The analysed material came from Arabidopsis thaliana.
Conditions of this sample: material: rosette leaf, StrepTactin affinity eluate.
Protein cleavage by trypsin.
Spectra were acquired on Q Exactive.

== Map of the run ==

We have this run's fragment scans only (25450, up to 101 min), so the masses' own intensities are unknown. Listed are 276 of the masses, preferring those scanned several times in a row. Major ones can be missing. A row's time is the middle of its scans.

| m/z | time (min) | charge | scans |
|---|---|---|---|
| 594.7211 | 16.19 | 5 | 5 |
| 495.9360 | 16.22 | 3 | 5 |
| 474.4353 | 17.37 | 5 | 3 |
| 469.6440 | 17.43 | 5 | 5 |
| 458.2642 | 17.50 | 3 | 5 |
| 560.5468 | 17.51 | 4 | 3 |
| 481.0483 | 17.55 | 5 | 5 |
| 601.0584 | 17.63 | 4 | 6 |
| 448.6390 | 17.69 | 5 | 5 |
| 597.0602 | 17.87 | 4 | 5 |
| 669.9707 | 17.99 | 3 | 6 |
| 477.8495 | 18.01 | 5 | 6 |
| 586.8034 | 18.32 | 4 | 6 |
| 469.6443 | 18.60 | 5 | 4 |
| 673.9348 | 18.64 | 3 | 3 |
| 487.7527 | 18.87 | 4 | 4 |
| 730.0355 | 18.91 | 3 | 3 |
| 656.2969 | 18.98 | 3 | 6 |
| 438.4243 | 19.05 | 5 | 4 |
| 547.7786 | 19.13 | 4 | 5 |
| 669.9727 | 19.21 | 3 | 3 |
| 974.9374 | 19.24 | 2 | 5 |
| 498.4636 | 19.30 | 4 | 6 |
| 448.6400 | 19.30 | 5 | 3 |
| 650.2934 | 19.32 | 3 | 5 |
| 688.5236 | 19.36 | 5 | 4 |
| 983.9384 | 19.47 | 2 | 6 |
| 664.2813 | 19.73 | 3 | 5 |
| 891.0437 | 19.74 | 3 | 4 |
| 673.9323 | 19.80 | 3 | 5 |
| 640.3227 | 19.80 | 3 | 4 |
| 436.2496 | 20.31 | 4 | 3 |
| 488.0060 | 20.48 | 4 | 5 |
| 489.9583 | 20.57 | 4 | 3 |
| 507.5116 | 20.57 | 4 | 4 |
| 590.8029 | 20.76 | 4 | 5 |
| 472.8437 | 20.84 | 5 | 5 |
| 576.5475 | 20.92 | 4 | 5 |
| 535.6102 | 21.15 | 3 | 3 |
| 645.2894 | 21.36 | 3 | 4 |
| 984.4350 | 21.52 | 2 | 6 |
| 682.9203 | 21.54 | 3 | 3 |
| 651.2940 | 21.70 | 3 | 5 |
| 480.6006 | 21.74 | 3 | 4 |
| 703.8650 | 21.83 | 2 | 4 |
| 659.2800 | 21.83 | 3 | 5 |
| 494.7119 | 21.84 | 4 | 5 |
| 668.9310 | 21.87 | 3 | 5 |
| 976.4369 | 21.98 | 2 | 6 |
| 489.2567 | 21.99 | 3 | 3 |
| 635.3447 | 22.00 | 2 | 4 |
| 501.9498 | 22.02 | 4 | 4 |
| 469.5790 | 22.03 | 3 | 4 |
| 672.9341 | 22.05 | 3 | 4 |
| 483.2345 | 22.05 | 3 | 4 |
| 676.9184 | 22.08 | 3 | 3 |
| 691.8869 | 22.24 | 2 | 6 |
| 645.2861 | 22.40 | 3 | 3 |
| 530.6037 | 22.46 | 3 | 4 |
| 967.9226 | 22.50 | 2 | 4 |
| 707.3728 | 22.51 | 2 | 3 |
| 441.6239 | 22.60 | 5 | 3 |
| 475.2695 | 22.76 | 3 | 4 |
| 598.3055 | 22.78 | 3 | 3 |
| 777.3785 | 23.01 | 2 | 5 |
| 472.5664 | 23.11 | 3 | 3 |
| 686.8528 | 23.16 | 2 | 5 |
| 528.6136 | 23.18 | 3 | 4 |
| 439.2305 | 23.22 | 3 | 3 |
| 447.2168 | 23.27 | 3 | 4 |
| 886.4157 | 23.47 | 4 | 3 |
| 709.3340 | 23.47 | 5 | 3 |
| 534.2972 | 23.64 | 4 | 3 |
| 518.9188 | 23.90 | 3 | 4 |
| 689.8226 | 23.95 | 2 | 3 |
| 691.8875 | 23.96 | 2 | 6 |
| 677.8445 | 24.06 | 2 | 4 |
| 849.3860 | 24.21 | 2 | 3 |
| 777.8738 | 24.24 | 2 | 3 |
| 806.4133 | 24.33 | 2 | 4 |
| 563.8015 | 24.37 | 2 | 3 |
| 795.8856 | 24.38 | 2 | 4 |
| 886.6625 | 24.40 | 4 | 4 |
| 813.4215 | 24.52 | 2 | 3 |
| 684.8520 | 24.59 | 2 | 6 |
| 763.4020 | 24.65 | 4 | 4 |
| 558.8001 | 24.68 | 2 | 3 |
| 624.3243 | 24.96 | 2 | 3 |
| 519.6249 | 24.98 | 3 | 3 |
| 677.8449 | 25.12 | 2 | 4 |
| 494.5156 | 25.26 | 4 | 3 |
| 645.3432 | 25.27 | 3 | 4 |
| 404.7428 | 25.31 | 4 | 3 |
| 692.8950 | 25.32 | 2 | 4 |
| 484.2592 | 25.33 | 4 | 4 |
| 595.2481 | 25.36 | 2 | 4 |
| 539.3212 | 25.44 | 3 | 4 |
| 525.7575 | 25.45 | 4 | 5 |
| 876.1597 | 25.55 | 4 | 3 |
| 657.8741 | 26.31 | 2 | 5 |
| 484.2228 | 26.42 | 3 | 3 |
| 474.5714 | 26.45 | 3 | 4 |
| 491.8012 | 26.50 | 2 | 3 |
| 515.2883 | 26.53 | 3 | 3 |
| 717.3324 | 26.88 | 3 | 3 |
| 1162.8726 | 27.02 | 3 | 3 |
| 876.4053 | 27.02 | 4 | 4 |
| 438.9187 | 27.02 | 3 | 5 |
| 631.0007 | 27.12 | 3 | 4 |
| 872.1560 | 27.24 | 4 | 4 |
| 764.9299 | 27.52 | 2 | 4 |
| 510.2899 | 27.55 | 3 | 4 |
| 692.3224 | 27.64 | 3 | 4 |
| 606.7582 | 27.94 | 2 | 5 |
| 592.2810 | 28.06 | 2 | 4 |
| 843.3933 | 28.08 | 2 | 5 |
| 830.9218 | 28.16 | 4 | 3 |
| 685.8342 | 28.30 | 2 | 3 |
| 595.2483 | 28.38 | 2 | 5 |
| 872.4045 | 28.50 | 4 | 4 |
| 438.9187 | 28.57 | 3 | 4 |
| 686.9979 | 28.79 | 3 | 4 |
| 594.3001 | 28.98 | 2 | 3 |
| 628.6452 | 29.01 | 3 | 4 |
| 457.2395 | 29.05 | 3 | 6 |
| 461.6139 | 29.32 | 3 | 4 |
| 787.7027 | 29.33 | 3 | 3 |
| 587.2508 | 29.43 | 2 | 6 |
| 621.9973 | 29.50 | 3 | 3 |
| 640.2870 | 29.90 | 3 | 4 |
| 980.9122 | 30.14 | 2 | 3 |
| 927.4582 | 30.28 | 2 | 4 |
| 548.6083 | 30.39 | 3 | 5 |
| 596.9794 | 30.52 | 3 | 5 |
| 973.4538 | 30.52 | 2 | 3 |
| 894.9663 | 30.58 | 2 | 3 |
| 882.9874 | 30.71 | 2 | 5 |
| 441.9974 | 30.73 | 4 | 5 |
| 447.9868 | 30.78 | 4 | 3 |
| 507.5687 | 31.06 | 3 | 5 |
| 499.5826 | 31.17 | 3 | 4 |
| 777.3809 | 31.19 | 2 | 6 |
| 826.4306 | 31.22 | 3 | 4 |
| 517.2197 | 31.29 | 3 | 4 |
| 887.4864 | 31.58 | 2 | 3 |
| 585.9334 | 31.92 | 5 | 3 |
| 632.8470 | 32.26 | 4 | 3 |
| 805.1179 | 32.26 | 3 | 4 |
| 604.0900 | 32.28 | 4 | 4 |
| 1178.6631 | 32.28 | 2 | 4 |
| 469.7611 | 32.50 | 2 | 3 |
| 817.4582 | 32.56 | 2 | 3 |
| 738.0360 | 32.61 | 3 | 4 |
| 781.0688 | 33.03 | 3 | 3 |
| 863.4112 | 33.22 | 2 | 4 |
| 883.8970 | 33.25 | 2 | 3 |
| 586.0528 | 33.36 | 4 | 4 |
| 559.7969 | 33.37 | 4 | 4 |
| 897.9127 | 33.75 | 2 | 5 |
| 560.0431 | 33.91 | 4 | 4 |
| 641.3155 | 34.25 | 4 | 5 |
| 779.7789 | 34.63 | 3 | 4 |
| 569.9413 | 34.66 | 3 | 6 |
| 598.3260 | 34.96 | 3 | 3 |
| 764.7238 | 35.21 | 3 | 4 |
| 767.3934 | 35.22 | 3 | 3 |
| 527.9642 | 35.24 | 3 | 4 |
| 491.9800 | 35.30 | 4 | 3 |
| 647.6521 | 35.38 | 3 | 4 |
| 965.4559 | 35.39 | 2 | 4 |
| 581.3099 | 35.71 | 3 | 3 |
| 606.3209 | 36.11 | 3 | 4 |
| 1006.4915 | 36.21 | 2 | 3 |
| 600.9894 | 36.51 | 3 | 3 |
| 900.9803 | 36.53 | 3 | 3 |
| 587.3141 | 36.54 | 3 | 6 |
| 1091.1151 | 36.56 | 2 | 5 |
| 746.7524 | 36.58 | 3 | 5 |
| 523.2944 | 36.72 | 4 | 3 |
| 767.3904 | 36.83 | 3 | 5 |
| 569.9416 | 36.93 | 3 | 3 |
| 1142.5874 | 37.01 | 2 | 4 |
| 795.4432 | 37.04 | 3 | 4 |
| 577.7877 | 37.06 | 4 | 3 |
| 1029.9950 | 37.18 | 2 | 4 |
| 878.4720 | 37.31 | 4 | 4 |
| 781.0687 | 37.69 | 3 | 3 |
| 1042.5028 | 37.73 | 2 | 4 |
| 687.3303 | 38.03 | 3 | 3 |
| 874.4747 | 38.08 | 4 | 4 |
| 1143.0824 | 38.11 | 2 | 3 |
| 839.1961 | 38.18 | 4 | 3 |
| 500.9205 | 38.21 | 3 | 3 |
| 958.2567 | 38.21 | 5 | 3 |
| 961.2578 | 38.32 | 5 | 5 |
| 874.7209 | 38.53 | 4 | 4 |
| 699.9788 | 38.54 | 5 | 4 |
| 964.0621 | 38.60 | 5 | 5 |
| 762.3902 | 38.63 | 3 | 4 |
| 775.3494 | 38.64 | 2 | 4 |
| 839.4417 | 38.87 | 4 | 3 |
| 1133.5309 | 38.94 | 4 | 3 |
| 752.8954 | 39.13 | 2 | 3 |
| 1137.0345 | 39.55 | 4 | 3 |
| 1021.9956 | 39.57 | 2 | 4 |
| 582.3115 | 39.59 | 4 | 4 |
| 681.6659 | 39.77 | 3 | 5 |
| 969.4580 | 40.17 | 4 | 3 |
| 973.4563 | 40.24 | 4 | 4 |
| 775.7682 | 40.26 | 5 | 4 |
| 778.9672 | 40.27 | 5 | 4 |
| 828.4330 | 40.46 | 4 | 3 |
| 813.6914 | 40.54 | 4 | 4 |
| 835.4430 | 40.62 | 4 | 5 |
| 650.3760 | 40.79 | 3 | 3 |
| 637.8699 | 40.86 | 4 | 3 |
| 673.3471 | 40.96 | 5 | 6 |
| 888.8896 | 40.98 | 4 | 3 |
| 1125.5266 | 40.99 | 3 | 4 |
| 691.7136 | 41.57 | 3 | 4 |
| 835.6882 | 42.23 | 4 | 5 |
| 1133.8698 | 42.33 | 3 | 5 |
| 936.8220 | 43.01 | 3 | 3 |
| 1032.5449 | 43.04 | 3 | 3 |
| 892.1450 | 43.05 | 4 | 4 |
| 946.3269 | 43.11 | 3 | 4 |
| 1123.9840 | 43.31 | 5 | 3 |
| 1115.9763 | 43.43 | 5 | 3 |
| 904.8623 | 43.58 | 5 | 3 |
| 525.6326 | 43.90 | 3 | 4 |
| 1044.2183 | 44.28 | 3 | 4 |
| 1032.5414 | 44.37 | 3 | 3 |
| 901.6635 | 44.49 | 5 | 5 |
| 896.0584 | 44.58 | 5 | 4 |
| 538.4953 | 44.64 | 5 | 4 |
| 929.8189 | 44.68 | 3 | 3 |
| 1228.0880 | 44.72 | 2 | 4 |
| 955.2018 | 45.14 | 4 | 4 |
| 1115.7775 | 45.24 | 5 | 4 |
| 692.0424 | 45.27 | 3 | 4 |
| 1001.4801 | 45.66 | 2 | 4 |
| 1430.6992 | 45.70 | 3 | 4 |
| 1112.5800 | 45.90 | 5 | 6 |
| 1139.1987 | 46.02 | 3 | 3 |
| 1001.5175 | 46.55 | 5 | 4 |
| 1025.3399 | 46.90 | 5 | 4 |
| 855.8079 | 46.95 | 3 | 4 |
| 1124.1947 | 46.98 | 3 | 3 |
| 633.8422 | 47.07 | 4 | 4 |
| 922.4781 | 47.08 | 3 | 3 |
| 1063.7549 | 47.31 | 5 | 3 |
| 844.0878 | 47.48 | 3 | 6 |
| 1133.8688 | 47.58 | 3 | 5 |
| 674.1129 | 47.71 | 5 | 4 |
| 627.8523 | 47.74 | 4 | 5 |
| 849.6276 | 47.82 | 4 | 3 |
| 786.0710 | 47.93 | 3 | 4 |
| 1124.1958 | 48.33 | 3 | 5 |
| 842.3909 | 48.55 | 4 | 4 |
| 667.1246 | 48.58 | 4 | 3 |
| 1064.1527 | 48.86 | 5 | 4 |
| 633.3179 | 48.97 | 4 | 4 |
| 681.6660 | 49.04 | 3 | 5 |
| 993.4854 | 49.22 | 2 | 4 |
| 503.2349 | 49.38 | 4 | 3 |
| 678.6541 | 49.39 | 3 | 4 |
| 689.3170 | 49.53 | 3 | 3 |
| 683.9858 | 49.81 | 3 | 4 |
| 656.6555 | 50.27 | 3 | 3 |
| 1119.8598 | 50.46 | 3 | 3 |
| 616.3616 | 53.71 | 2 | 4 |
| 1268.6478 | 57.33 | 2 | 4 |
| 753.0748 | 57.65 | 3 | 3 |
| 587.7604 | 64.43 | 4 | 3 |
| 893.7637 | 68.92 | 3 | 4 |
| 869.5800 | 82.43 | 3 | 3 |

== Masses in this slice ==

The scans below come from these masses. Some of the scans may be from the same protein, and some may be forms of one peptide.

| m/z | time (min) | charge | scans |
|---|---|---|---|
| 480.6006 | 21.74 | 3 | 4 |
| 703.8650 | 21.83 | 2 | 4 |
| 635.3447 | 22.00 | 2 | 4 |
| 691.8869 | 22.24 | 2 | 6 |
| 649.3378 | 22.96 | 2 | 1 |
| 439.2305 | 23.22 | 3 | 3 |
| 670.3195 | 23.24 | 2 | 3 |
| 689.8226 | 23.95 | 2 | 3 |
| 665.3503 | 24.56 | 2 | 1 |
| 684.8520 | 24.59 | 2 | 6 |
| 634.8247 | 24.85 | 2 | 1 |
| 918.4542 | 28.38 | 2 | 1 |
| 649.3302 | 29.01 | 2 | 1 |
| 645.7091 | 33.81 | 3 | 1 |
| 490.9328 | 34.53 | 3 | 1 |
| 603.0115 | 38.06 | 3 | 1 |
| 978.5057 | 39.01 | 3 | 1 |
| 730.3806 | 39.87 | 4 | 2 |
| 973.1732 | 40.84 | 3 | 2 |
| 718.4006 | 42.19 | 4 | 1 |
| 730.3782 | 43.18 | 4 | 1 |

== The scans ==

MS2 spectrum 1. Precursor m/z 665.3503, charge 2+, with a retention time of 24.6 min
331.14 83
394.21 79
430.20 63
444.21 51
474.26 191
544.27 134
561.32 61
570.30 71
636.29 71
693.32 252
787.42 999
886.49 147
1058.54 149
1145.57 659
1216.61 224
Putative peptide: IASGDVPETIE(+14.02)GK
Estimated confidence: 0.65
Not ruled out: IASGDVPE(+14.02)TIEGK (prob. 0.15); IASGDVPETIEGK(+14.02) (prob. 0.05)
The peaks do not settle the modification site.
Source protein: Chaperone protein ClpC1, chloroplastic (CLPC1, Q9FI56) (or a close relative)
Assigned peaks, assuming the first:
394.21,y7^2
444.21,b5
561.32,y5
787.42,y7
886.49,y8
1058.54,y10
1145.57,y11
1216.61,y12

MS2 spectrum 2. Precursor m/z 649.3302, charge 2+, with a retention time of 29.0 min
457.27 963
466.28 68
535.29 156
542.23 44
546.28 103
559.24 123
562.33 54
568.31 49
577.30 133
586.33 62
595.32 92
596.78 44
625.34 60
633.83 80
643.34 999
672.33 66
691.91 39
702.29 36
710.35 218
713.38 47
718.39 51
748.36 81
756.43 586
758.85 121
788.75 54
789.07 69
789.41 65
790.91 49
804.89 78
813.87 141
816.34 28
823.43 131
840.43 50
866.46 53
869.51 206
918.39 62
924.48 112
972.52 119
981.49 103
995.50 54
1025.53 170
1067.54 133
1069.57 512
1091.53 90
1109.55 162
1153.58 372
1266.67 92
Putative peptide: NNPCLIGEPGVGK
Estimated confidence: 0.90
Not ruled out: nothing close
Source protein: Chaperone protein ClpC1, chloroplastic (CLPC1, Q9FI56) (or a close relative)
Assigned peaks:
535.29,y11^2
542.23,b5
568.31,y6-18
625.34,y7-18
643.34,y7
756.43,y8
869.51,y9
972.52,y10
1069.57,y11

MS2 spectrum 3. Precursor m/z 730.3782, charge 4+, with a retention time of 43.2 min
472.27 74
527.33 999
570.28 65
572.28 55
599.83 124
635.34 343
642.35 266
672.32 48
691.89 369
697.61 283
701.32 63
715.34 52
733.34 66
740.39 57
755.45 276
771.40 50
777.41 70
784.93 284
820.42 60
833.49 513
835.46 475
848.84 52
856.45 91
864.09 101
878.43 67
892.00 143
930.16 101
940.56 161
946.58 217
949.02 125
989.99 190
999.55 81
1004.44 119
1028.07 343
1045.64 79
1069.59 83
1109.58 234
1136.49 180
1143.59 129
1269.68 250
Putative peptide: MPTLEEYGTNLTK(+58.01)LAEEGKLDPVVGR
Estimated confidence: 0.75
Not ruled out: nothing close
Source protein: Chaperone protein ClpC1, chloroplastic (CLPC1, Q9FI56) (or a close relative), if the peptide is right
Assigned peaks:
527.33,y5
572.28,b5
599.83,y11^2
635.34,y12^2
642.35,y6
691.89,y13^2
697.61,y25^4
701.32,b6
733.34,internal PTLEEY
755.45,y7
784.93,y14^2
835.46,y15^2
892.00,y16^2
940.56,y9
949.02,y17^2
999.55,y18^2
1004.44,b9-18
1028.07,y19^2
1069.59,y10
1109.58,y20^2
1136.49,b10
1269.68,y12

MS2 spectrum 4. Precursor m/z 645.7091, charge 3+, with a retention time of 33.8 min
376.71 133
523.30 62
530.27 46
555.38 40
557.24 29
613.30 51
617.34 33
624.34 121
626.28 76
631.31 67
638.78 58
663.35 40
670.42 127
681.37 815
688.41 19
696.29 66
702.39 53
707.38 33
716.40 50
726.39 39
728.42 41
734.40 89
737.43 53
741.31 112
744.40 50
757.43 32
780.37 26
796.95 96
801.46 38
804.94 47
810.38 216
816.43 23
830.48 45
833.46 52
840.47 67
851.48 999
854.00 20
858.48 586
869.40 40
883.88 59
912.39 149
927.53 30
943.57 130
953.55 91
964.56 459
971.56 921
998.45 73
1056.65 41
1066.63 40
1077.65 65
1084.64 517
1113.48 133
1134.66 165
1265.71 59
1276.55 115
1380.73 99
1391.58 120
Putative peptide: KVITLDMGLLVAGTK(+57.02)YR
Estimated confidence: 0.70
Not ruled out: nothing close
Source protein: Chaperone protein ClpC1, chloroplastic (CLPC1, Q9FI56), if the peptide is right
Assigned peaks:
376.71,y6^2
523.30,y3
555.38,b5
624.34,y4
663.35,y5-18
670.42,b6
681.37,y5
734.40,y6-18
801.46,b7
830.48,a8
833.46,y7-18
840.47,b8-18
851.48,y7
858.48,b8
943.57,a9
953.55,b9-18
964.56,y8
971.56,b9
1056.65,a10
1066.63,b10-18
1077.65,y9
1084.64,b10
1134.66,y10
1265.71,y11
1380.73,y12

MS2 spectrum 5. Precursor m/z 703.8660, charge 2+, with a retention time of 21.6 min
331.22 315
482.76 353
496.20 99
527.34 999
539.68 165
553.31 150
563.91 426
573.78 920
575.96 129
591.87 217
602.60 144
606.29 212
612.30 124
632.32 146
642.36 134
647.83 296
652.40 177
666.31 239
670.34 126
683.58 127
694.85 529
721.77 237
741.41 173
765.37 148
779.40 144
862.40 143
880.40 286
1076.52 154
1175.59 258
Putative peptide: LAEEGKLDPVVGR with an aluminium ion in place of three protons (+23.958 Da); the site is not settled
Estimated confidence: 0.90
Not ruled out: nothing close
Source protein: Chaperone protein ClpC1, chloroplastic (CLPC1, Q9FI56) (or a close relative)
Assigned peaks:
482.76,y9^2
527.34,y5
666.31,y6
694.85,precursor-18^2
741.41,b7
779.40,y7
880.40,b8
1076.52,b10
1175.59,b11

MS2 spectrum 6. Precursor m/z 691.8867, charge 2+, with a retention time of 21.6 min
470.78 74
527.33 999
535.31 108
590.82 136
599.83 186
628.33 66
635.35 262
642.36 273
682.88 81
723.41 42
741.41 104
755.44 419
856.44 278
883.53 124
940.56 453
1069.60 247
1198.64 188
Against scan 5, this peptide measures about 23.96 Da lighter. Shared peaks include scan 5's b7 and y5. Moved by the same mass, divided by the ion's charge: scan 5's b8 to 856.44, y6 to 642.36, y7 to 755.44, y9^2 to 470.78.
Putative peptide: LAEEGKLDPVVGR
Estimated confidence: 0.99
Not ruled out: nothing close
Source protein: Chaperone protein ClpC1, chloroplastic (CLPC1, Q9FI56) (or a close relative)
Assigned peaks:
470.78,y9^2
527.33,y5
535.31,y10^2
590.82,y11-18^2
599.83,y11^2
628.33,b6
635.35,y12^2
642.36,y6
682.88,precursor-18^2
723.41,b7-18
741.41,b7
755.44,y7
856.44,b8
883.53,y8
940.56,y9
1069.60,y10
1198.64,y11

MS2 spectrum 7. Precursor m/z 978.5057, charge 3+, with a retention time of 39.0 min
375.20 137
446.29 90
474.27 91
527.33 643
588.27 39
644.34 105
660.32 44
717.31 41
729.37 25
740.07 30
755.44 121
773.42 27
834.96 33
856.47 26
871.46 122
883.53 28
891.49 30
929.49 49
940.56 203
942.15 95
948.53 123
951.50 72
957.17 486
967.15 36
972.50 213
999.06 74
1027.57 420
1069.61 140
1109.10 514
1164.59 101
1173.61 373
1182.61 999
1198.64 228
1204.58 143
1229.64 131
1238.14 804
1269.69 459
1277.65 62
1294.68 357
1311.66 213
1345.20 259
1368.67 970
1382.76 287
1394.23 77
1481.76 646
Compared with scan 6, the neutral mass is about 1550.74 Da heavier. Recurring here: scan 6's y5, y7, y8, y9, y10 and y11.
Putative peptide: M(+15.99)PTLEEYGTNLTK(+57.02)LAEEGKLDPVVGR
Estimated confidence: 0.70
Not ruled out: nothing close
Source protein: Chaperone protein ClpC1, chloroplastic (CLPC1, Q9FI56) (or a close relative), if the peptide is right
Assigned peaks:
527.33,y5
588.27,b5
717.31,b6
755.44,y7
834.96,y15^2
883.53,y8
929.49,y25^3
940.56,y9
948.53,y17^2
957.17,precursor-64^3
972.50,precursor-18^3
999.06,y18^2
1027.57,y19^2
1069.61,y10
1109.10,y20^2
1164.59,y21-18^2
1173.61,y21^2
1198.64,y11
1229.64,y22-17^2
1238.14,y22^2
1269.69,y12
1294.68,y23^2
1345.20,y24^2
1382.76,y13

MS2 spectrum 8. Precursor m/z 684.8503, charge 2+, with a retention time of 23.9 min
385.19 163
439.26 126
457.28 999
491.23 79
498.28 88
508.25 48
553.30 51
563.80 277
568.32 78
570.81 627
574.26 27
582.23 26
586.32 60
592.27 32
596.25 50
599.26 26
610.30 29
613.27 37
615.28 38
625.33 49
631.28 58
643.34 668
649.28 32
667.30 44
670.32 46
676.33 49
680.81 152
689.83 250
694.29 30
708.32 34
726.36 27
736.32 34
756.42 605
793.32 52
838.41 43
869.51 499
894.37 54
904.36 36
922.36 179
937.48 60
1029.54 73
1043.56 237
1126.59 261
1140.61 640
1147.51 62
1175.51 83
Compared with scan 2, this peptide measures about 71.04 Da heavier. Recurring here: that scan's y7, y8 and y9. Shifted by that mass, divided by the ion's charge: that scan's b5 to 613.27, y10 to 1043.56, y11 to 1140.61, y11^2 to 570.81.
Putative peptide: NNPC(+71.04)LIGEPGVGK
Estimated confidence: 0.90
Not ruled out: nothing close
Source protein: Chaperone protein ClpC1, chloroplastic (CLPC1, Q9FI56) (or a close relative)
Assigned peaks:
385.19,internal PC(+71.04)L
457.28,y5
570.81,y11^2
586.32,y6
596.25,b5-17
613.27,b5
625.33,y7-18
643.34,y7
676.33,precursor-17^2
726.36,b6
756.42,y8
869.51,y9
1043.56,y10
1140.61,y11

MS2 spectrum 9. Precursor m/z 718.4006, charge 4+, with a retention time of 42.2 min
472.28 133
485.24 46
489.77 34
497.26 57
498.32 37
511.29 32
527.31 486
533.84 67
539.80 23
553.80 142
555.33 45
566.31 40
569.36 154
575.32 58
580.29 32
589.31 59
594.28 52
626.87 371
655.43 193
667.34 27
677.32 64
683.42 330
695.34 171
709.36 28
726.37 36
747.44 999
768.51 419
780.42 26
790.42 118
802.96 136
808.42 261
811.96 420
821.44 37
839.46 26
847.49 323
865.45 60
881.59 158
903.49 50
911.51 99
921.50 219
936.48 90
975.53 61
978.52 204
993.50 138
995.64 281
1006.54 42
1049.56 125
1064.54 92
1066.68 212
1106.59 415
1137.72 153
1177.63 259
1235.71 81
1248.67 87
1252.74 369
Putative peptide: IDEVHTLIGAGAAEGAIDAANILKPALAR
Estimated confidence: 0.99
Not ruled out: nothing close
Source protein: Chaperone protein ClpC1, chloroplastic (CLPC1, Q9FI56) (or a close relative)
Assigned peaks:
489.77,b9^2
498.32,y9^2
533.84,y10^2
553.80,b11^2
569.36,y11^2
589.31,b12^2
594.28,b5
626.87,y12^2
655.43,y6
667.34,a6
677.32,b6-18
683.42,y13^2
695.34,b6
747.44,y15^2
768.51,y7
780.42,a7
790.42,b7-18
802.96,y16-18^2
808.42,b7
811.96,y16^2
847.49,y17^2
881.59,y8
903.49,b8-18
911.51,y19^2
921.50,b8
975.53,y21^2
978.52,b9
995.64,y9
1049.56,b10
1066.68,y10
1106.59,b11
1137.72,y11
1177.63,b12
1235.71,y12-17
1248.67,b13
1252.74,y12

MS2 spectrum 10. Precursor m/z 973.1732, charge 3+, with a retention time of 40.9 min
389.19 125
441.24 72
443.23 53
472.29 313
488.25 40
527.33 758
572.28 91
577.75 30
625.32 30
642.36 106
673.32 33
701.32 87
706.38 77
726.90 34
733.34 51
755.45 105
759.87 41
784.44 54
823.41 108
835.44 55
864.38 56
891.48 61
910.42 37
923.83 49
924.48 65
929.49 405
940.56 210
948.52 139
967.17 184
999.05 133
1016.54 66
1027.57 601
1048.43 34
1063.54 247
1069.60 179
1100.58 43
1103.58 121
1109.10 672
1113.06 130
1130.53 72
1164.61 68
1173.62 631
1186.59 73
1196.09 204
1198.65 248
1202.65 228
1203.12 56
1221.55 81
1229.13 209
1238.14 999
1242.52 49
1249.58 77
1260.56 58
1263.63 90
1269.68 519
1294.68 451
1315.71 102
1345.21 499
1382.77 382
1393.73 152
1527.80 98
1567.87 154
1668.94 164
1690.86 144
Against scan 6, the neutral mass is about 1534.74 Da heavier. The peaks in common include scan 6's y5, y6, y7, y9, y10 and y11. Moved by the same mass, divided by the ion's charge: that scan's y9^2 to 1238.14 (y22^2 here).
Putative peptide: MPTLEEYGTNLTK(+57.02)LAEEGKLDPVVGR
Estimated confidence: 0.90
Not ruled out: nothing close
Source protein: Chaperone protein ClpC1, chloroplastic (CLPC1, Q9FI56) (or a close relative)
Assigned peaks:
441.24,internal PTLE
443.23,b4
527.33,y5
572.28,b5
625.32,y6-17
642.36,y6
673.32,a6
701.32,b6
755.45,y7
759.87,b13-17^2
784.44,y14^2
864.38,b7
929.49,y25^3
940.56,y9
948.52,y17^2
967.17,precursor-18^3
999.05,y18^2
1027.57,y19^2
1069.60,y10
1100.58,y20-17^2
1109.10,y20^2
1164.61,y21-18^2
1173.62,y21^2
1196.09,b21^2
1198.65,y11
1229.13,y22-18^2
1238.14,y22^2
1249.58,b11
1269.68,y12
1294.68,y23^2
1345.21,y24^2
1382.77,y13
1393.73,y25^2
1567.87,y14
1668.94,y15

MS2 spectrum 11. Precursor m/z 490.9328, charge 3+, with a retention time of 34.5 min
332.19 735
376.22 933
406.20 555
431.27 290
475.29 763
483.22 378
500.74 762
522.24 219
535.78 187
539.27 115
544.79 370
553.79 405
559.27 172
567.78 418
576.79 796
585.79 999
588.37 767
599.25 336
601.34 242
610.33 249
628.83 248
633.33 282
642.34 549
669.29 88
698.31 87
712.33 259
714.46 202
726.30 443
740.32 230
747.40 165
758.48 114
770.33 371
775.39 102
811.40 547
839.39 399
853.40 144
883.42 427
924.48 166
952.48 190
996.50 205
Putative peptide: VITLDM(+15.99)GLLVAGTK plus an aluminium ion in place of three protons (+23.958 Da), site not determined
Estimated confidence: 0.40
Not ruled out: nothing close
Source protein: Chaperone protein ClpC1, chloroplastic (CLPC1, Q9FI56) (or a close relative), if the peptide is right
Assigned peaks:
376.22,y4
475.29,y5
588.37,y6
758.48,y8
770.33,b7
883.42,b8
996.50,b9

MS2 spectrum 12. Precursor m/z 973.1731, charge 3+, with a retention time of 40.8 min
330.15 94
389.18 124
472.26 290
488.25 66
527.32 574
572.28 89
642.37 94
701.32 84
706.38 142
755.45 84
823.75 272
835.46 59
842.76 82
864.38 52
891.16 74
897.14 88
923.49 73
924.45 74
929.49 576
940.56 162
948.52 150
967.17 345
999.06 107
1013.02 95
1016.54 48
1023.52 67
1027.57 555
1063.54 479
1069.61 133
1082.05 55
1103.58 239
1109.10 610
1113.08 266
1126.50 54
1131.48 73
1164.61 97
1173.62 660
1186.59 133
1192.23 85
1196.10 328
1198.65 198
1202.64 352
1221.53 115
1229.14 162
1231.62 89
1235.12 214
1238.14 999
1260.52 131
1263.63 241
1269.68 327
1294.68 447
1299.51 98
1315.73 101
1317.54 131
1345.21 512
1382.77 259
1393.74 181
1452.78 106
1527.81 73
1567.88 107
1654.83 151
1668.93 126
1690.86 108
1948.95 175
The same precursor as scan 10 and at about the same time. Shared peaks include scan 10's y19^2, y20^2, y21^2, y22^2, y23^2, y24^2, y25^2 and y25^3.
Putative peptide: MPTLEEYGTNLTK(+57.02)LAEEGKLDPVVGR
Estimated confidence: 0.90
Not ruled out: nothing close
Source protein: Chaperone protein ClpC1, chloroplastic (CLPC1, Q9FI56) (or a close relative)
Assigned peaks:
330.15,b3
527.32,y5
572.28,b5
642.37,y6
701.32,b6
755.45,y7
864.38,b7
897.14,y24^3
929.49,y25^3
940.56,y9
948.52,y17^2
967.17,precursor-18^3
999.06,y18^2
1027.57,y19^2
1069.61,y10
1082.05,b19^2
1109.10,y20^2
1164.61,y21-18^2
1173.62,y21^2
1196.10,b21^2
1198.65,y11
1229.14,y22-18^2
1238.14,y22^2
1269.68,y12
1294.68,y23^2
1345.21,y24^2
1382.77,y13
1393.74,y25^2
1567.88,y14
1668.93,y15

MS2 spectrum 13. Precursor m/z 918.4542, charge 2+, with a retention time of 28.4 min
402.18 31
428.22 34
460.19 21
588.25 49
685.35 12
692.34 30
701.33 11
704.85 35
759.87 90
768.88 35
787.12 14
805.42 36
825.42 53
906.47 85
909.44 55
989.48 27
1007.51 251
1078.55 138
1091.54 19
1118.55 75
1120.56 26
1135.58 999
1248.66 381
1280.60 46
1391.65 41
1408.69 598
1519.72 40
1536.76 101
Putative peptide: GELQC(+57.02)IGATTLD(-18.01)EYRK
Estimated confidence: 0.35
Not ruled out: GELQC(+57.02)IGATTID(-18.01)EYRK (prob. 0.35); GELQC(+57.02)IGATTLDE(-18.01)YRK (prob. 0.20)
Source protein: Chaperone protein ClpC1, chloroplastic (CLPC1, Q9FI56) (or a close relative)
Assigned peaks, assuming the first:
402.18,internal LQC(+57.02)
428.22,b4
588.25,b5
692.34,y5
701.33,b6
704.85,y12^2
759.87,y13-18^2
768.88,y13^2
805.42,y6
825.42,y14^2
906.47,y7
909.44,precursor-18^2
1078.55,y9
1118.55,y10-17
1135.58,y10
1248.66,y11
1408.69,y12
1519.72,y13-17
1536.76,y13

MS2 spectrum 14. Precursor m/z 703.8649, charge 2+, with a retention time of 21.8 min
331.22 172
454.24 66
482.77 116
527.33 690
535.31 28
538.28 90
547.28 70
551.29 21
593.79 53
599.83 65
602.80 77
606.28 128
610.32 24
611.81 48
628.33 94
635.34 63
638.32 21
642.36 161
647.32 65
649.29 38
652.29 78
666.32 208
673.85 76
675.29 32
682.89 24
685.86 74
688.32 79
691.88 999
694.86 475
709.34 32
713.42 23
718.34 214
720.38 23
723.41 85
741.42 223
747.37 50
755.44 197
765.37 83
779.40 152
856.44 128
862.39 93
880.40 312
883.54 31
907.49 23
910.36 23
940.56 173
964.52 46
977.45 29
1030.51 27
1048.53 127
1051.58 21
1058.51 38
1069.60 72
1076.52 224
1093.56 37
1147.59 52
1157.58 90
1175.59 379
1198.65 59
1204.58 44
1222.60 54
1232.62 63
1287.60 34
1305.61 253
Putative peptide: no confident match

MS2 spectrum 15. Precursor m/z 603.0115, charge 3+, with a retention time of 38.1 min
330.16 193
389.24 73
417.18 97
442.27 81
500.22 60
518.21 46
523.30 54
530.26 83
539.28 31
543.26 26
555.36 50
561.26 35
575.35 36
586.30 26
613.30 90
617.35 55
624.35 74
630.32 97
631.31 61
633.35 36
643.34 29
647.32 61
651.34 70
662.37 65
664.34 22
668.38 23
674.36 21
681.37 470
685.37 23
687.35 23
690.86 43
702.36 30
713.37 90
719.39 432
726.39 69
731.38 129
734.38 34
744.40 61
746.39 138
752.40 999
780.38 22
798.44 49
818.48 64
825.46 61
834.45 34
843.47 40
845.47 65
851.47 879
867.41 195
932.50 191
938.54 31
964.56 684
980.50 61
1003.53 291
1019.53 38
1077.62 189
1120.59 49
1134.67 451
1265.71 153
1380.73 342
Putative peptide: VITLDMGLLVAGTK(+57.02)YR
Estimated confidence: 0.70
Not ruled out: nothing close
Source protein: Chaperone protein ClpC1, chloroplastic (CLPC1, Q9FI56) (or a close relative), if the peptide is right
Assigned peaks:
417.18,internal LDMG
523.30,y3
624.35,y4
633.35,y11^2
664.34,y5-17
681.37,y5
690.86,y12^2
734.38,y6-18
752.40,y6
825.46,b8-18
834.45,y7-17
843.47,b8
845.47,y15-18^2
851.47,y7
938.54,b9-18
964.56,y8
1077.62,y9
1134.67,y10
1265.71,y11
1380.73,y12

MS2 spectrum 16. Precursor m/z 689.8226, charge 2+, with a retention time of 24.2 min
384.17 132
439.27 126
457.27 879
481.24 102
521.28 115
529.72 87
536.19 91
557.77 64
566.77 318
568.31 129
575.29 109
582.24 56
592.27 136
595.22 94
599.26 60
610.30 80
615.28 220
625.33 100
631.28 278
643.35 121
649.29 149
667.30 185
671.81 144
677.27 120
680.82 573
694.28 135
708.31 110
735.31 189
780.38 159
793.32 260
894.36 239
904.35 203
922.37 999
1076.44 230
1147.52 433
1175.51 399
Putative peptide: NNPC(+57.02)LIGEPGVGK with an aluminium ion in place of three protons (+23.958 Da); the site is not settled
Estimated confidence: 0.40
Not ruled out: nothing close
Source protein: Chaperone protein ClpC1, chloroplastic (CLPC1, Q9FI56) (or a close relative), if the peptide is right
Assigned peaks:
457.27,y5
566.77,y11-18^2
582.24,b5-17
592.27,y6-18
599.26,b5
649.29,y7-18
667.30,y7
680.82,precursor-18^2
694.28,internal PC(+57.02)LIGE(+23.96)
780.38,y8
904.35,b8-18
922.37,b8
1076.44,b10
1147.52,a11
1175.51,b11

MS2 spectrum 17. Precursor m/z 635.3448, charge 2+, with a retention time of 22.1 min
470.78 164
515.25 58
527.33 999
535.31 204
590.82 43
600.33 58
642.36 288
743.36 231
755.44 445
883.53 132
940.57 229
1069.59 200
Compared with scan 6, the neutral mass is about 113.08 Da lighter. Shared peaks include scan 6's y5, y6, y7, y8, y9, y9^2, y10 and y10^2. Shifted by that mass: scan 6's b6 to 515.25 (b5 here), b8 to 743.36 (b7 here).
Putative peptide: AEEGKLDPVVGR
Estimated confidence: 0.99
Not ruled out: nothing close
Source protein: Chaperone protein ClpC1, chloroplastic (CLPC1, Q9FI56) (or a close relative)
Assigned peaks:
470.78,y9^2
515.25,b5
527.33,y5
535.31,y10^2
590.82,y11-18^2
642.36,y6
743.36,b7
755.44,y7
883.53,y8
940.57,y9
1069.59,y10

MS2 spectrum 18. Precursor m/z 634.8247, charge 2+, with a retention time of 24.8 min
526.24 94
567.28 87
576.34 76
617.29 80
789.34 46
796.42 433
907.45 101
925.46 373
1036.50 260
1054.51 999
Putative peptide: TLEEYGTNLTK
Estimated confidence: 0.90
Not ruled out: nothing close
Source protein: Chaperone protein ClpC1, chloroplastic (CLPC1, Q9FI56) (or a close relative)
Assigned peaks:
576.34,y5
796.42,y7
907.45,y8-18
925.46,y8
1036.50,y9-18
1054.51,y9

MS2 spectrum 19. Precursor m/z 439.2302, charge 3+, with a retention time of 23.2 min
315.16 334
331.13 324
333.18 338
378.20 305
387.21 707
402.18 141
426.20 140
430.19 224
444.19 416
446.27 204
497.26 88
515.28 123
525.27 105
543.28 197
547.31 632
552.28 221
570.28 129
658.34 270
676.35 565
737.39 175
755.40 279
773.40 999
Putative peptide: IASGDVPETIEGK
Estimated confidence: 0.90
Not ruled out: nothing close
Source protein: Chaperone protein ClpC1, chloroplastic (CLPC1, Q9FI56) (or a close relative)
Assigned peaks:
333.18,y3
378.20,y7-18^2
387.21,y7^2
426.20,b5-18
515.28,a6
525.27,b6-18
543.28,b6
547.31,y5
570.28,internal PETIE
658.34,y6-18
676.35,y6
755.40,y7-18
773.40,y7

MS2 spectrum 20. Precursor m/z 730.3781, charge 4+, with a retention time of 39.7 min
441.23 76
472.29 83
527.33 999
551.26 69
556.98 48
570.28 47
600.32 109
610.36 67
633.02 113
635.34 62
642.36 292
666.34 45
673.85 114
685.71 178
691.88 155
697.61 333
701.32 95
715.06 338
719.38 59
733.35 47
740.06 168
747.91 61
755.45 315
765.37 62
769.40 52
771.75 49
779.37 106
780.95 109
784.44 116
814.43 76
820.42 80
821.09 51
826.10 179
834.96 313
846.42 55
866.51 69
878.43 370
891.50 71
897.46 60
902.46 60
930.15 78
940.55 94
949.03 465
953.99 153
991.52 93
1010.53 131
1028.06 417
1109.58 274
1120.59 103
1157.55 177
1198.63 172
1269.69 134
Putative peptide: MPTLEEYGTNLTK(+58.01)LAEEGKLDPVVGR
Estimated confidence: 0.35
Not ruled out: nothing close
Source protein: Chaperone protein ClpC1, chloroplastic (CLPC1, Q9FI56) (or a close relative), if the peptide is right
Assigned peaks:
527.33,y5
570.28,internal PTLEE
633.02,y17^3
635.34,y12^2
642.36,y6
685.71,y19^3
691.88,y13^2
697.61,y25^4
701.32,b6
733.35,internal PTLEEY
740.06,y20^3
755.45,y7
826.10,y22^3
866.51,y8-17
897.46,y24^3
940.55,y9
949.03,y17^2
1028.06,y19^2
1109.58,y20^2
1198.63,y11
1269.69,y12

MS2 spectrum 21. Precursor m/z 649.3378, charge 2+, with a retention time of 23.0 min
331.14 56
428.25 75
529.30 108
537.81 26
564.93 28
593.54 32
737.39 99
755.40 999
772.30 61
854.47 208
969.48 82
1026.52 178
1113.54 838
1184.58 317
Putative peptide: IASGDVPETIE(-18.01)GK
Estimated confidence: 0.75
Not ruled out: IASGDVPET(-18.01)IEGK (prob. 0.10)
The peaks do not settle the modification site.
Source protein: Chaperone protein ClpC1, chloroplastic (CLPC1, Q9FI56) (or a close relative)
Assigned peaks, assuming the first:
428.25,y4
529.30,y5
737.39,y7-18
755.40,y7
854.47,y8
969.48,y9
1026.52,y10
1113.54,y11
1184.58,y12

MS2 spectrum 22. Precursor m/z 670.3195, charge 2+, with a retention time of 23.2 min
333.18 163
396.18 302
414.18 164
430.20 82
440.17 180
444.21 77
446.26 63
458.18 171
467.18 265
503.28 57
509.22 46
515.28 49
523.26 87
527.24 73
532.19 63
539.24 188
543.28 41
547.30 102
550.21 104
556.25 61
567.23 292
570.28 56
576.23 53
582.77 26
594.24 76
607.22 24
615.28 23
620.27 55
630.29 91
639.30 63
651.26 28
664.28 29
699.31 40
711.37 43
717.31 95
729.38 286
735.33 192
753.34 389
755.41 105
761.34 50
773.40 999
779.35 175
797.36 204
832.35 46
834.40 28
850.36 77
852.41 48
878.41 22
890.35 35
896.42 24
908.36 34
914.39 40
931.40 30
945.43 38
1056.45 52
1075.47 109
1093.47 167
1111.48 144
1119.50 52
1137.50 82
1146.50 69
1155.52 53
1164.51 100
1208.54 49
Putative peptide: unidentified

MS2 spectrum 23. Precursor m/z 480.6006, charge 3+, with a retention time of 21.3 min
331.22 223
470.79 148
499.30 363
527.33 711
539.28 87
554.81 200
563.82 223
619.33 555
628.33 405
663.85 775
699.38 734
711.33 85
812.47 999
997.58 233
Relative to scan 6, the neutral mass is about 57.02 Da heavier. Recurring here: that scan's b6 and y5. Shifted by that mass, divided by the ion's charge: scan 6's y6 to 699.38, y7 to 812.47, y9 to 997.58, y9^2 to 499.30, y10^2 to 563.82.
Putative peptide: LAEEGKLD(+57.02)PVVGR
Estimated confidence: 0.90
Not ruled out: nothing close
Source protein: Chaperone protein ClpC1, chloroplastic (CLPC1, Q9FI56) (or a close relative)
Assigned peaks:
470.79,y8^2
499.30,y9^2
527.33,y5
554.81,y10-18^2
563.82,y10^2
619.33,y11-18^2
628.33,b6
663.85,y12^2
699.38,y6
812.47,y7
997.58,y9

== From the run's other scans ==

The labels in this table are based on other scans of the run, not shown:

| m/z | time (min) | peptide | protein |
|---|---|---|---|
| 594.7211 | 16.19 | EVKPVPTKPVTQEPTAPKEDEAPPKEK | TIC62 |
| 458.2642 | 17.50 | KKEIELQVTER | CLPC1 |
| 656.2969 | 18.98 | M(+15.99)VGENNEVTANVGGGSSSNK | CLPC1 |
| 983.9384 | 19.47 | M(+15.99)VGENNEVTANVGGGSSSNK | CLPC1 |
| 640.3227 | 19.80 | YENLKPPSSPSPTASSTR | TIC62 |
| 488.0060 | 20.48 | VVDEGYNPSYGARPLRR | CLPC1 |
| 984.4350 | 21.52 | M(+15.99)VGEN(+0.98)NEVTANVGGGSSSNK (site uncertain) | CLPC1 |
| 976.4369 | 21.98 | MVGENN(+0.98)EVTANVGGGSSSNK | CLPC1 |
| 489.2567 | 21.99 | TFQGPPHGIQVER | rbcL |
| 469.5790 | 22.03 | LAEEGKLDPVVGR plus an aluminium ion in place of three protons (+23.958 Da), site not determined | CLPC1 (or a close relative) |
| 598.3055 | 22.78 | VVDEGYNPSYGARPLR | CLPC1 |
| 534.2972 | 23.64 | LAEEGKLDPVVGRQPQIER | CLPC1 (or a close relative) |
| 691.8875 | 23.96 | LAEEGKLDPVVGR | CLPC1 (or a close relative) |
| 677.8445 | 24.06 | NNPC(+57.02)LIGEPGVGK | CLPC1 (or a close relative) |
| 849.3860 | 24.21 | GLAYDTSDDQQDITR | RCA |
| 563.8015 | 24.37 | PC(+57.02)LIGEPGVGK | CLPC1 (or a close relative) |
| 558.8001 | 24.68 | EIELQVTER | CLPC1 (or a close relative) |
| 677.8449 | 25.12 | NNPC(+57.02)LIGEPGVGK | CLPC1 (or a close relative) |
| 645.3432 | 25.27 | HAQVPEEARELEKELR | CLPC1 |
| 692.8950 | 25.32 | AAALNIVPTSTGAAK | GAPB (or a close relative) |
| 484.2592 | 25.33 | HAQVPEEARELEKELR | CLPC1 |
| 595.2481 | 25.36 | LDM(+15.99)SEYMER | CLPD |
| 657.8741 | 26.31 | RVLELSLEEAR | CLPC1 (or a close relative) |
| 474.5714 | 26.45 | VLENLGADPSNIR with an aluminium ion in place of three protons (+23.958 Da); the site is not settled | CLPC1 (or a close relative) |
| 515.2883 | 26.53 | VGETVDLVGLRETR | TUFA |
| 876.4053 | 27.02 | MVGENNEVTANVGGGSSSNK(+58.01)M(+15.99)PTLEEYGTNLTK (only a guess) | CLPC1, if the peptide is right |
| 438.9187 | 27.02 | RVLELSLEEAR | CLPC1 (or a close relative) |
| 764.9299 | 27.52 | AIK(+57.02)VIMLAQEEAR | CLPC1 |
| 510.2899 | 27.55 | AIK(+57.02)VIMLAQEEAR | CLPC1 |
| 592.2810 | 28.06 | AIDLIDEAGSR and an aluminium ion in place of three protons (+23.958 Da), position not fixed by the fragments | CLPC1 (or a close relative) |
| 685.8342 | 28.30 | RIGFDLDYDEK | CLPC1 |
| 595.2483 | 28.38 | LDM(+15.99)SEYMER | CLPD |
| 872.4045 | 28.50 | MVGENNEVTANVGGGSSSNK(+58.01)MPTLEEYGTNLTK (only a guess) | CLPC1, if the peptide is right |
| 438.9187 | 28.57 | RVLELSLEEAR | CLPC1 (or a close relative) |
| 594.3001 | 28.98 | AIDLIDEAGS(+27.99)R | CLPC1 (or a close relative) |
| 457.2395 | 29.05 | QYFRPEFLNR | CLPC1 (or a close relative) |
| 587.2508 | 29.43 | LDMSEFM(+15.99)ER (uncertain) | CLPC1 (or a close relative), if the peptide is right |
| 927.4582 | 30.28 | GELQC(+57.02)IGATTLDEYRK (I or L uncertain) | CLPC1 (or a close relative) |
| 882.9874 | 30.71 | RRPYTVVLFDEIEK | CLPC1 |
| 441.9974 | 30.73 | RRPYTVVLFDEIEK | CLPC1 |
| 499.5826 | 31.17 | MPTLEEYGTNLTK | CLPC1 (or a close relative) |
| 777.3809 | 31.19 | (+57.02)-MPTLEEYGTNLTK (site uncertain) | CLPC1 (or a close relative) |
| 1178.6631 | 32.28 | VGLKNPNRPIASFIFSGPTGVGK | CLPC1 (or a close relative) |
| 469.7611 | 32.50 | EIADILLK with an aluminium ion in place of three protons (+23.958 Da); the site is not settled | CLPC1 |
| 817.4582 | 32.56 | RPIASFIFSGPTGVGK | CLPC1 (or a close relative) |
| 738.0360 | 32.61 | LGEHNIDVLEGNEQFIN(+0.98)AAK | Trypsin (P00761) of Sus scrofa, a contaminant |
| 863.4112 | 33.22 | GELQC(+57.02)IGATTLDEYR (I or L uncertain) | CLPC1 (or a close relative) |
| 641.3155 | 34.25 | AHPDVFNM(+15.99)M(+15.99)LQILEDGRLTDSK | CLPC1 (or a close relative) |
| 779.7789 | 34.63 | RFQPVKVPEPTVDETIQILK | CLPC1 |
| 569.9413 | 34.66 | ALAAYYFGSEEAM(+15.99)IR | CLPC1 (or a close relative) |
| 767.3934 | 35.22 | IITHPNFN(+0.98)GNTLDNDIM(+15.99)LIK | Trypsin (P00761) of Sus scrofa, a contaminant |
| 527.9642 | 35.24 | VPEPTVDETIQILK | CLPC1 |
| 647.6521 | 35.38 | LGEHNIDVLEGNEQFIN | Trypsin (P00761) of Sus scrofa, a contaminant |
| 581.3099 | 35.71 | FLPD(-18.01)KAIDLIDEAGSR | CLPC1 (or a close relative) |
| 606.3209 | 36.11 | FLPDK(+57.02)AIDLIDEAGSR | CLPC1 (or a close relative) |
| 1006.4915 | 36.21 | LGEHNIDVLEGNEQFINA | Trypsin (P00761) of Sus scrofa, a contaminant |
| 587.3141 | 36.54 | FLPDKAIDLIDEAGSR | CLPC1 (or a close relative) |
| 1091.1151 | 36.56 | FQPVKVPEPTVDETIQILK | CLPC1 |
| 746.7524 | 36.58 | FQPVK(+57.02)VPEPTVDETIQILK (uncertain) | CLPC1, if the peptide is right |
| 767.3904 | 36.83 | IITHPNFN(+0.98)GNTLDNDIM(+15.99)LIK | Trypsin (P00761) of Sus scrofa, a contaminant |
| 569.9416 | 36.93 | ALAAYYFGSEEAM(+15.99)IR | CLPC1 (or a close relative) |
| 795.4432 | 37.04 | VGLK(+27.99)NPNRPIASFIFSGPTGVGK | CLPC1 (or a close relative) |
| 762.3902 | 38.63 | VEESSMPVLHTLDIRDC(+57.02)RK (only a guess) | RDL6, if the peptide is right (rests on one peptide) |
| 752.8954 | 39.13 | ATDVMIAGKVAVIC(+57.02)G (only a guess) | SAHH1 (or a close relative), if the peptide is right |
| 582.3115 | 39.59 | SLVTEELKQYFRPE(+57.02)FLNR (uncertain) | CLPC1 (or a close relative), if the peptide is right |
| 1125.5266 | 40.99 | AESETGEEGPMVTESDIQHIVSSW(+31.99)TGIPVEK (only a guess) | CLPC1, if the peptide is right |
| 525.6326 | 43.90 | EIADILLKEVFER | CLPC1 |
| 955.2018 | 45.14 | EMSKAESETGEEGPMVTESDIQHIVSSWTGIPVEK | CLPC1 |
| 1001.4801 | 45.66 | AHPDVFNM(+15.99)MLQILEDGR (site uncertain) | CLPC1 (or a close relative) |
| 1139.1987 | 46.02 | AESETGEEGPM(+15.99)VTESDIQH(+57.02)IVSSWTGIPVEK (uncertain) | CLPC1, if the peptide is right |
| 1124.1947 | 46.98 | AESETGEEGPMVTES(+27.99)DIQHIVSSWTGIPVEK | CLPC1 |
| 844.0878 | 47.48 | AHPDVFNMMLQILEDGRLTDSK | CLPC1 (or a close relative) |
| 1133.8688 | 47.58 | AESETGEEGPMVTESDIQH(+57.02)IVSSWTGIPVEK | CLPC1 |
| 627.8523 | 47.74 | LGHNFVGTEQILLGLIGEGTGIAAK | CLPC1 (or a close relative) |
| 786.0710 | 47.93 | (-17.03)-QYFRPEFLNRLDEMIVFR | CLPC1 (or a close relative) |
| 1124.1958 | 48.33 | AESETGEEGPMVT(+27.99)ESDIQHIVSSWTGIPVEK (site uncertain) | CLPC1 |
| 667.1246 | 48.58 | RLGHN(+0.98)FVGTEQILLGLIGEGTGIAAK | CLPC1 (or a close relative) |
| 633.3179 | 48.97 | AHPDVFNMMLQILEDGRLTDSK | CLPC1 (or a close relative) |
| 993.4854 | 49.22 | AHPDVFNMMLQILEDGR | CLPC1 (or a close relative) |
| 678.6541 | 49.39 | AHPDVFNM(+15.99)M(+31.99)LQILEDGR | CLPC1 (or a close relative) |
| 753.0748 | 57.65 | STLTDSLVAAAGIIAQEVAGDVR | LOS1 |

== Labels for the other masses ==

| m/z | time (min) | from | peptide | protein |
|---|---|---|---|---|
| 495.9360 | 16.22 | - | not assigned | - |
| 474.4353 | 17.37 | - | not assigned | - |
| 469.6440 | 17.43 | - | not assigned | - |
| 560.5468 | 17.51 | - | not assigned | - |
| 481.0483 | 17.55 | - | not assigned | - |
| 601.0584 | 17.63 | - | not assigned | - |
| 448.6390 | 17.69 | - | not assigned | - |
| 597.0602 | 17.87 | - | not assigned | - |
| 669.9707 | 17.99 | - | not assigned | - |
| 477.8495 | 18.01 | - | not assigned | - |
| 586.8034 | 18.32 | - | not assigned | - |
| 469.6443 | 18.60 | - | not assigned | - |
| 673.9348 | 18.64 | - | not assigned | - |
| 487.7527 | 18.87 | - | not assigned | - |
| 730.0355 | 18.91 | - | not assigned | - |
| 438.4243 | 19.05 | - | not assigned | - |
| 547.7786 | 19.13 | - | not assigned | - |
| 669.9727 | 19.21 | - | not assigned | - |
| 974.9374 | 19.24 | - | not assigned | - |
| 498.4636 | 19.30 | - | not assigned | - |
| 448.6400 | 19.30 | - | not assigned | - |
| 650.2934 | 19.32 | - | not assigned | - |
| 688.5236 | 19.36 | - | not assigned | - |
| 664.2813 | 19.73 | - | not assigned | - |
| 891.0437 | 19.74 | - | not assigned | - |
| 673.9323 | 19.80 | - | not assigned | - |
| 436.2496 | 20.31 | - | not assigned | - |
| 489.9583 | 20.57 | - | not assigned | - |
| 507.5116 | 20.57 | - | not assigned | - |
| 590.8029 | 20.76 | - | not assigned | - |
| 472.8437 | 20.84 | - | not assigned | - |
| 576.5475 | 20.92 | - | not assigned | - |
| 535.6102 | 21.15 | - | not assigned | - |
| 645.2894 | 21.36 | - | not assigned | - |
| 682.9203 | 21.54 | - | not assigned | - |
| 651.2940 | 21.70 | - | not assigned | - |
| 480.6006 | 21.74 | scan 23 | LAEEGKLD(+57.02)PVVGR | CLPC1 (or a close relative) |
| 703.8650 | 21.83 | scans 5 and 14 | LAEEGKLDPVVGR + an aluminium ion in place of three protons (+23.958 Da) (site open) | CLPC1 (or a close relative) |
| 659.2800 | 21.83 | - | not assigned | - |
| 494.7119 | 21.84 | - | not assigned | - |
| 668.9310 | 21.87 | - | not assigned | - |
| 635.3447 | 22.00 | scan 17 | AEEGKLDPVVGR | CLPC1 (or a close relative) |
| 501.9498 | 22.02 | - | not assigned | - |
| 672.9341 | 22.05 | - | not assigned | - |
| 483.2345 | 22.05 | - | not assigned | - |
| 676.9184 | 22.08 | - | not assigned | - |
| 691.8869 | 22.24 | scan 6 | LAEEGKLDPVVGR | CLPC1 (or a close relative) |
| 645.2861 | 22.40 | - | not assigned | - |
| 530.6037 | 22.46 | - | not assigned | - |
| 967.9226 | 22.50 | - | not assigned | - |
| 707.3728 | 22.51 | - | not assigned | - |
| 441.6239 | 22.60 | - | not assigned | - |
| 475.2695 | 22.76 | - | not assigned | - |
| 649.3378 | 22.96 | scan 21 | IASGDVPETIE(-18.01)GK (site uncertain) | CLPC1 (or a close relative) |
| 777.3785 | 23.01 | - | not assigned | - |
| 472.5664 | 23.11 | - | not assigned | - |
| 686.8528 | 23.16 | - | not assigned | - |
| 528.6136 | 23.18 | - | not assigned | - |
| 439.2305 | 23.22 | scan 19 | IASGDVPETIEGK | CLPC1 (or a close relative) |
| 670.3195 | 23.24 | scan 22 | not assigned | - |
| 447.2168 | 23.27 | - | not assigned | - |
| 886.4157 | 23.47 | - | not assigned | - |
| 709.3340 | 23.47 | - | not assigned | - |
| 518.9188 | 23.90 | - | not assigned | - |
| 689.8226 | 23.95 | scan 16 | NNPC(+57.02)LIGEPGVGK, carrying an aluminium ion in place of three protons (+23.958 Da) at an undetermined site (only a guess) | CLPC1 (or a close relative), if the peptide is right |
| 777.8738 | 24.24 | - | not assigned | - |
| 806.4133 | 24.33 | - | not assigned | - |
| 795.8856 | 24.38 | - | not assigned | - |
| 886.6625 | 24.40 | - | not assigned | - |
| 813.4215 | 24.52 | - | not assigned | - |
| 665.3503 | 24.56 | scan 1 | IASGDVPETIE(+14.02)GK (site uncertain) | CLPC1 (or a close relative) |
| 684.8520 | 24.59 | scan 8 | NNPC(+71.04)LIGEPGVGK | CLPC1 (or a close relative) |
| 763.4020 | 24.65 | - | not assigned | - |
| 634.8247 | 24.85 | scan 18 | TLEEYGTNLTK | CLPC1 (or a close relative) |
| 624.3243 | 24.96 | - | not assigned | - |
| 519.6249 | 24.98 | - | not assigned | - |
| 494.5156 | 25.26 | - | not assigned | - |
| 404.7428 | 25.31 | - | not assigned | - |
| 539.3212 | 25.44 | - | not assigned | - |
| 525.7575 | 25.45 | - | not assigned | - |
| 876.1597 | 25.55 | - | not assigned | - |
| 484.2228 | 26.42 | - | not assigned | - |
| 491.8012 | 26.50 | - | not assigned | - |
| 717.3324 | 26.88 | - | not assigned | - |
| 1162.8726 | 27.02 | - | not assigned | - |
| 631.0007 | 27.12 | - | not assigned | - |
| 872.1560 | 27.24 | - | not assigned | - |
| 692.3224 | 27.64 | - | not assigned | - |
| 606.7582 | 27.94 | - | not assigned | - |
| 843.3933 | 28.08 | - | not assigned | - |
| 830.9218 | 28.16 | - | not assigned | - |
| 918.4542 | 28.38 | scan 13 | GELQC(+57.02)IGATTLD(-18.01)EYRK (site uncertain) | CLPC1 (or a close relative) |
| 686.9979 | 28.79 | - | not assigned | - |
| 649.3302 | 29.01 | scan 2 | NNPCLIGEPGVGK | CLPC1 (or a close relative) |
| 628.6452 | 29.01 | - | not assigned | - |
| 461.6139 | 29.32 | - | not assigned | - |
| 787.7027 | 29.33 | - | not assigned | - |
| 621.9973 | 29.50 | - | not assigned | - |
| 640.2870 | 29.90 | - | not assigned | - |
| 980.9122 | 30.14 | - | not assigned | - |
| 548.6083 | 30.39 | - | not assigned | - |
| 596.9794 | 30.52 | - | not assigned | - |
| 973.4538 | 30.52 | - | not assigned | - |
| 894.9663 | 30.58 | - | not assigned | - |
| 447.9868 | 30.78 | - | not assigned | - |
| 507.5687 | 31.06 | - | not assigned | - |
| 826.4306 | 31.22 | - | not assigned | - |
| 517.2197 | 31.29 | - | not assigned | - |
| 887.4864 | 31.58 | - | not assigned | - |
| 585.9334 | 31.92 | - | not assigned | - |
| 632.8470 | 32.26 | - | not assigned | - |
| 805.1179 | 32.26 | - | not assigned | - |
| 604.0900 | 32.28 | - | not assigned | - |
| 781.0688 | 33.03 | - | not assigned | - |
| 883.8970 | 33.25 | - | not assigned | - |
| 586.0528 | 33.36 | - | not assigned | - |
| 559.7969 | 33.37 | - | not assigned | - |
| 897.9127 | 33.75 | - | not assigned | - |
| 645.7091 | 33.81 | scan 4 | KVITLDMGLLVAGTK(+57.02)YR (uncertain) | CLPC1, if the peptide is right |
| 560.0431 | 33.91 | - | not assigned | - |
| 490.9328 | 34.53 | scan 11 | VITLDM(+15.99)GLLVAGTK plus an aluminium ion in place of three protons (+23.958 Da), site not determined (only a guess) | CLPC1 (or a close relative), if the peptide is right |
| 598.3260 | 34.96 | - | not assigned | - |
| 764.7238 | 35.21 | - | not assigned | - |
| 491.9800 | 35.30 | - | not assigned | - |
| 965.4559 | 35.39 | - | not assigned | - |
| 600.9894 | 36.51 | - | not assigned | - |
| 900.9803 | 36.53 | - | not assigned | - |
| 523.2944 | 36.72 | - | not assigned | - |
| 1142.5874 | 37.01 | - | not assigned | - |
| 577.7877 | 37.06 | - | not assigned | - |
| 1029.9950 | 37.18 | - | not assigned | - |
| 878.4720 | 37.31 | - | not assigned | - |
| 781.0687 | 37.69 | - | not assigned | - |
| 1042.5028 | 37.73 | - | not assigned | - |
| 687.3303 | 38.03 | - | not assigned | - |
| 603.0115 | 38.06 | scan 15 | VITLDMGLLVAGTK(+57.02)YR (uncertain) | CLPC1 (or a close relative), if the peptide is right |
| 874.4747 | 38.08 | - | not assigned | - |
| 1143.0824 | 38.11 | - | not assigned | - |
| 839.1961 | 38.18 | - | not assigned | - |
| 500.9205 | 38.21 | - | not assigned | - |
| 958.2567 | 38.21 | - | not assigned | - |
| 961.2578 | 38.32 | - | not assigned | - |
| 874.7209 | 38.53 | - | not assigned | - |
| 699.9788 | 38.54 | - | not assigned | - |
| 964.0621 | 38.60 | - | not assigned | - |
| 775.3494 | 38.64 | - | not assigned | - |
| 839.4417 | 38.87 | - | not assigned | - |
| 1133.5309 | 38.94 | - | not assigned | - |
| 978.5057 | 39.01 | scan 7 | M(+15.99)PTLEEYGTNLTK(+57.02)LAEEGKLDPVVGR (uncertain) | CLPC1 (or a close relative), if the peptide is right |
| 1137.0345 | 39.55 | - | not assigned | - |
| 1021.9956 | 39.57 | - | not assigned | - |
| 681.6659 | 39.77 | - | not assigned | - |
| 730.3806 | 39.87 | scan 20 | MPTLEEYGTNLTK(+58.01)LAEEGKLDPVVGR (only a guess) | CLPC1 (or a close relative), if the peptide is right |
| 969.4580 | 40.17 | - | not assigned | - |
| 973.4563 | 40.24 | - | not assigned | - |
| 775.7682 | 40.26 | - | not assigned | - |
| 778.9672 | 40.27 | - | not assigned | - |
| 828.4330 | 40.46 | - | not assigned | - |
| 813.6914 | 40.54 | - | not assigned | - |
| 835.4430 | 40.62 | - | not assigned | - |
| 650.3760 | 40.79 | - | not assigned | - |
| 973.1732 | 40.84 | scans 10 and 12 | MPTLEEYGTNLTK(+57.02)LAEEGKLDPVVGR | CLPC1 (or a close relative) |
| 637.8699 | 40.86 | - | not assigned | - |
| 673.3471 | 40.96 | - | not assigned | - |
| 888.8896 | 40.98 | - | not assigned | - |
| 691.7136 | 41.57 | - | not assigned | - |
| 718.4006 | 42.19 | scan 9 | IDEVHTLIGAGAAEGAIDAANILKPALAR | CLPC1 (or a close relative) |
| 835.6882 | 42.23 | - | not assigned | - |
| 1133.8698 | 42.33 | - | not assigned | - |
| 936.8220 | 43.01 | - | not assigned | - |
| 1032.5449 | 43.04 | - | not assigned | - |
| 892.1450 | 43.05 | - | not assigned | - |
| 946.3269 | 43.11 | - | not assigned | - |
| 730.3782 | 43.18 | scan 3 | MPTLEEYGTNLTK(+58.01)LAEEGKLDPVVGR (uncertain) | CLPC1 (or a close relative), if the peptide is right |
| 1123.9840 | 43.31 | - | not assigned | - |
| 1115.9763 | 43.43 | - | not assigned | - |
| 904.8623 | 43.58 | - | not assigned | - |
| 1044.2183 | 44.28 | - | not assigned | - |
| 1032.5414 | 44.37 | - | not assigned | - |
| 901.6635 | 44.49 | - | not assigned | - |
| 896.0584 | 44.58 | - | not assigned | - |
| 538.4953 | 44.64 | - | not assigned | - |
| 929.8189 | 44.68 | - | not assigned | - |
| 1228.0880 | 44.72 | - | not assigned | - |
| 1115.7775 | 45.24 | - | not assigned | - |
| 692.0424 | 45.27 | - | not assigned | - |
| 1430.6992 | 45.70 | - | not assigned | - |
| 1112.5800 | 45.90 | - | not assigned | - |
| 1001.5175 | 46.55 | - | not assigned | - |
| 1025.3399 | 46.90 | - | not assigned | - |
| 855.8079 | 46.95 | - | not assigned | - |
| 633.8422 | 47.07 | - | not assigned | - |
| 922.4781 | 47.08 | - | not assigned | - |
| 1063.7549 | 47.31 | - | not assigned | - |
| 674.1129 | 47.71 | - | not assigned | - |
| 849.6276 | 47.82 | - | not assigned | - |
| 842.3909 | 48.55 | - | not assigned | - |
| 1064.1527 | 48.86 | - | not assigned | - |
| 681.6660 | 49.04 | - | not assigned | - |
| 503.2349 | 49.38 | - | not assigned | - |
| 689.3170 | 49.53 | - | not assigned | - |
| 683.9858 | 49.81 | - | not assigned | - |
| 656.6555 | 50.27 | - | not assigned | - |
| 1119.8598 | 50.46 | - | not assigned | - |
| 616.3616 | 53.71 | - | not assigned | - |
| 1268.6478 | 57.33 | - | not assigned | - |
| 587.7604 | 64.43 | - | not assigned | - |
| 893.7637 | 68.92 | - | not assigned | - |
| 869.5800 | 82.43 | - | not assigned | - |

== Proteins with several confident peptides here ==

- Scans 1, 2, 5, 6, 8, 9, 10, 12, 13, 17, 18, 19, 21 and 23: 8 peptides of Chaperone protein ClpC1, chloroplastic (CLPC1, Q9FI56). These scans cover residues 254-279, 296-308, 319-331 and 372-416 of its 929 residues. Each could also come from a close relative. Scans 3, 4, 7, 11, 15, 16 and 20 may belong here too.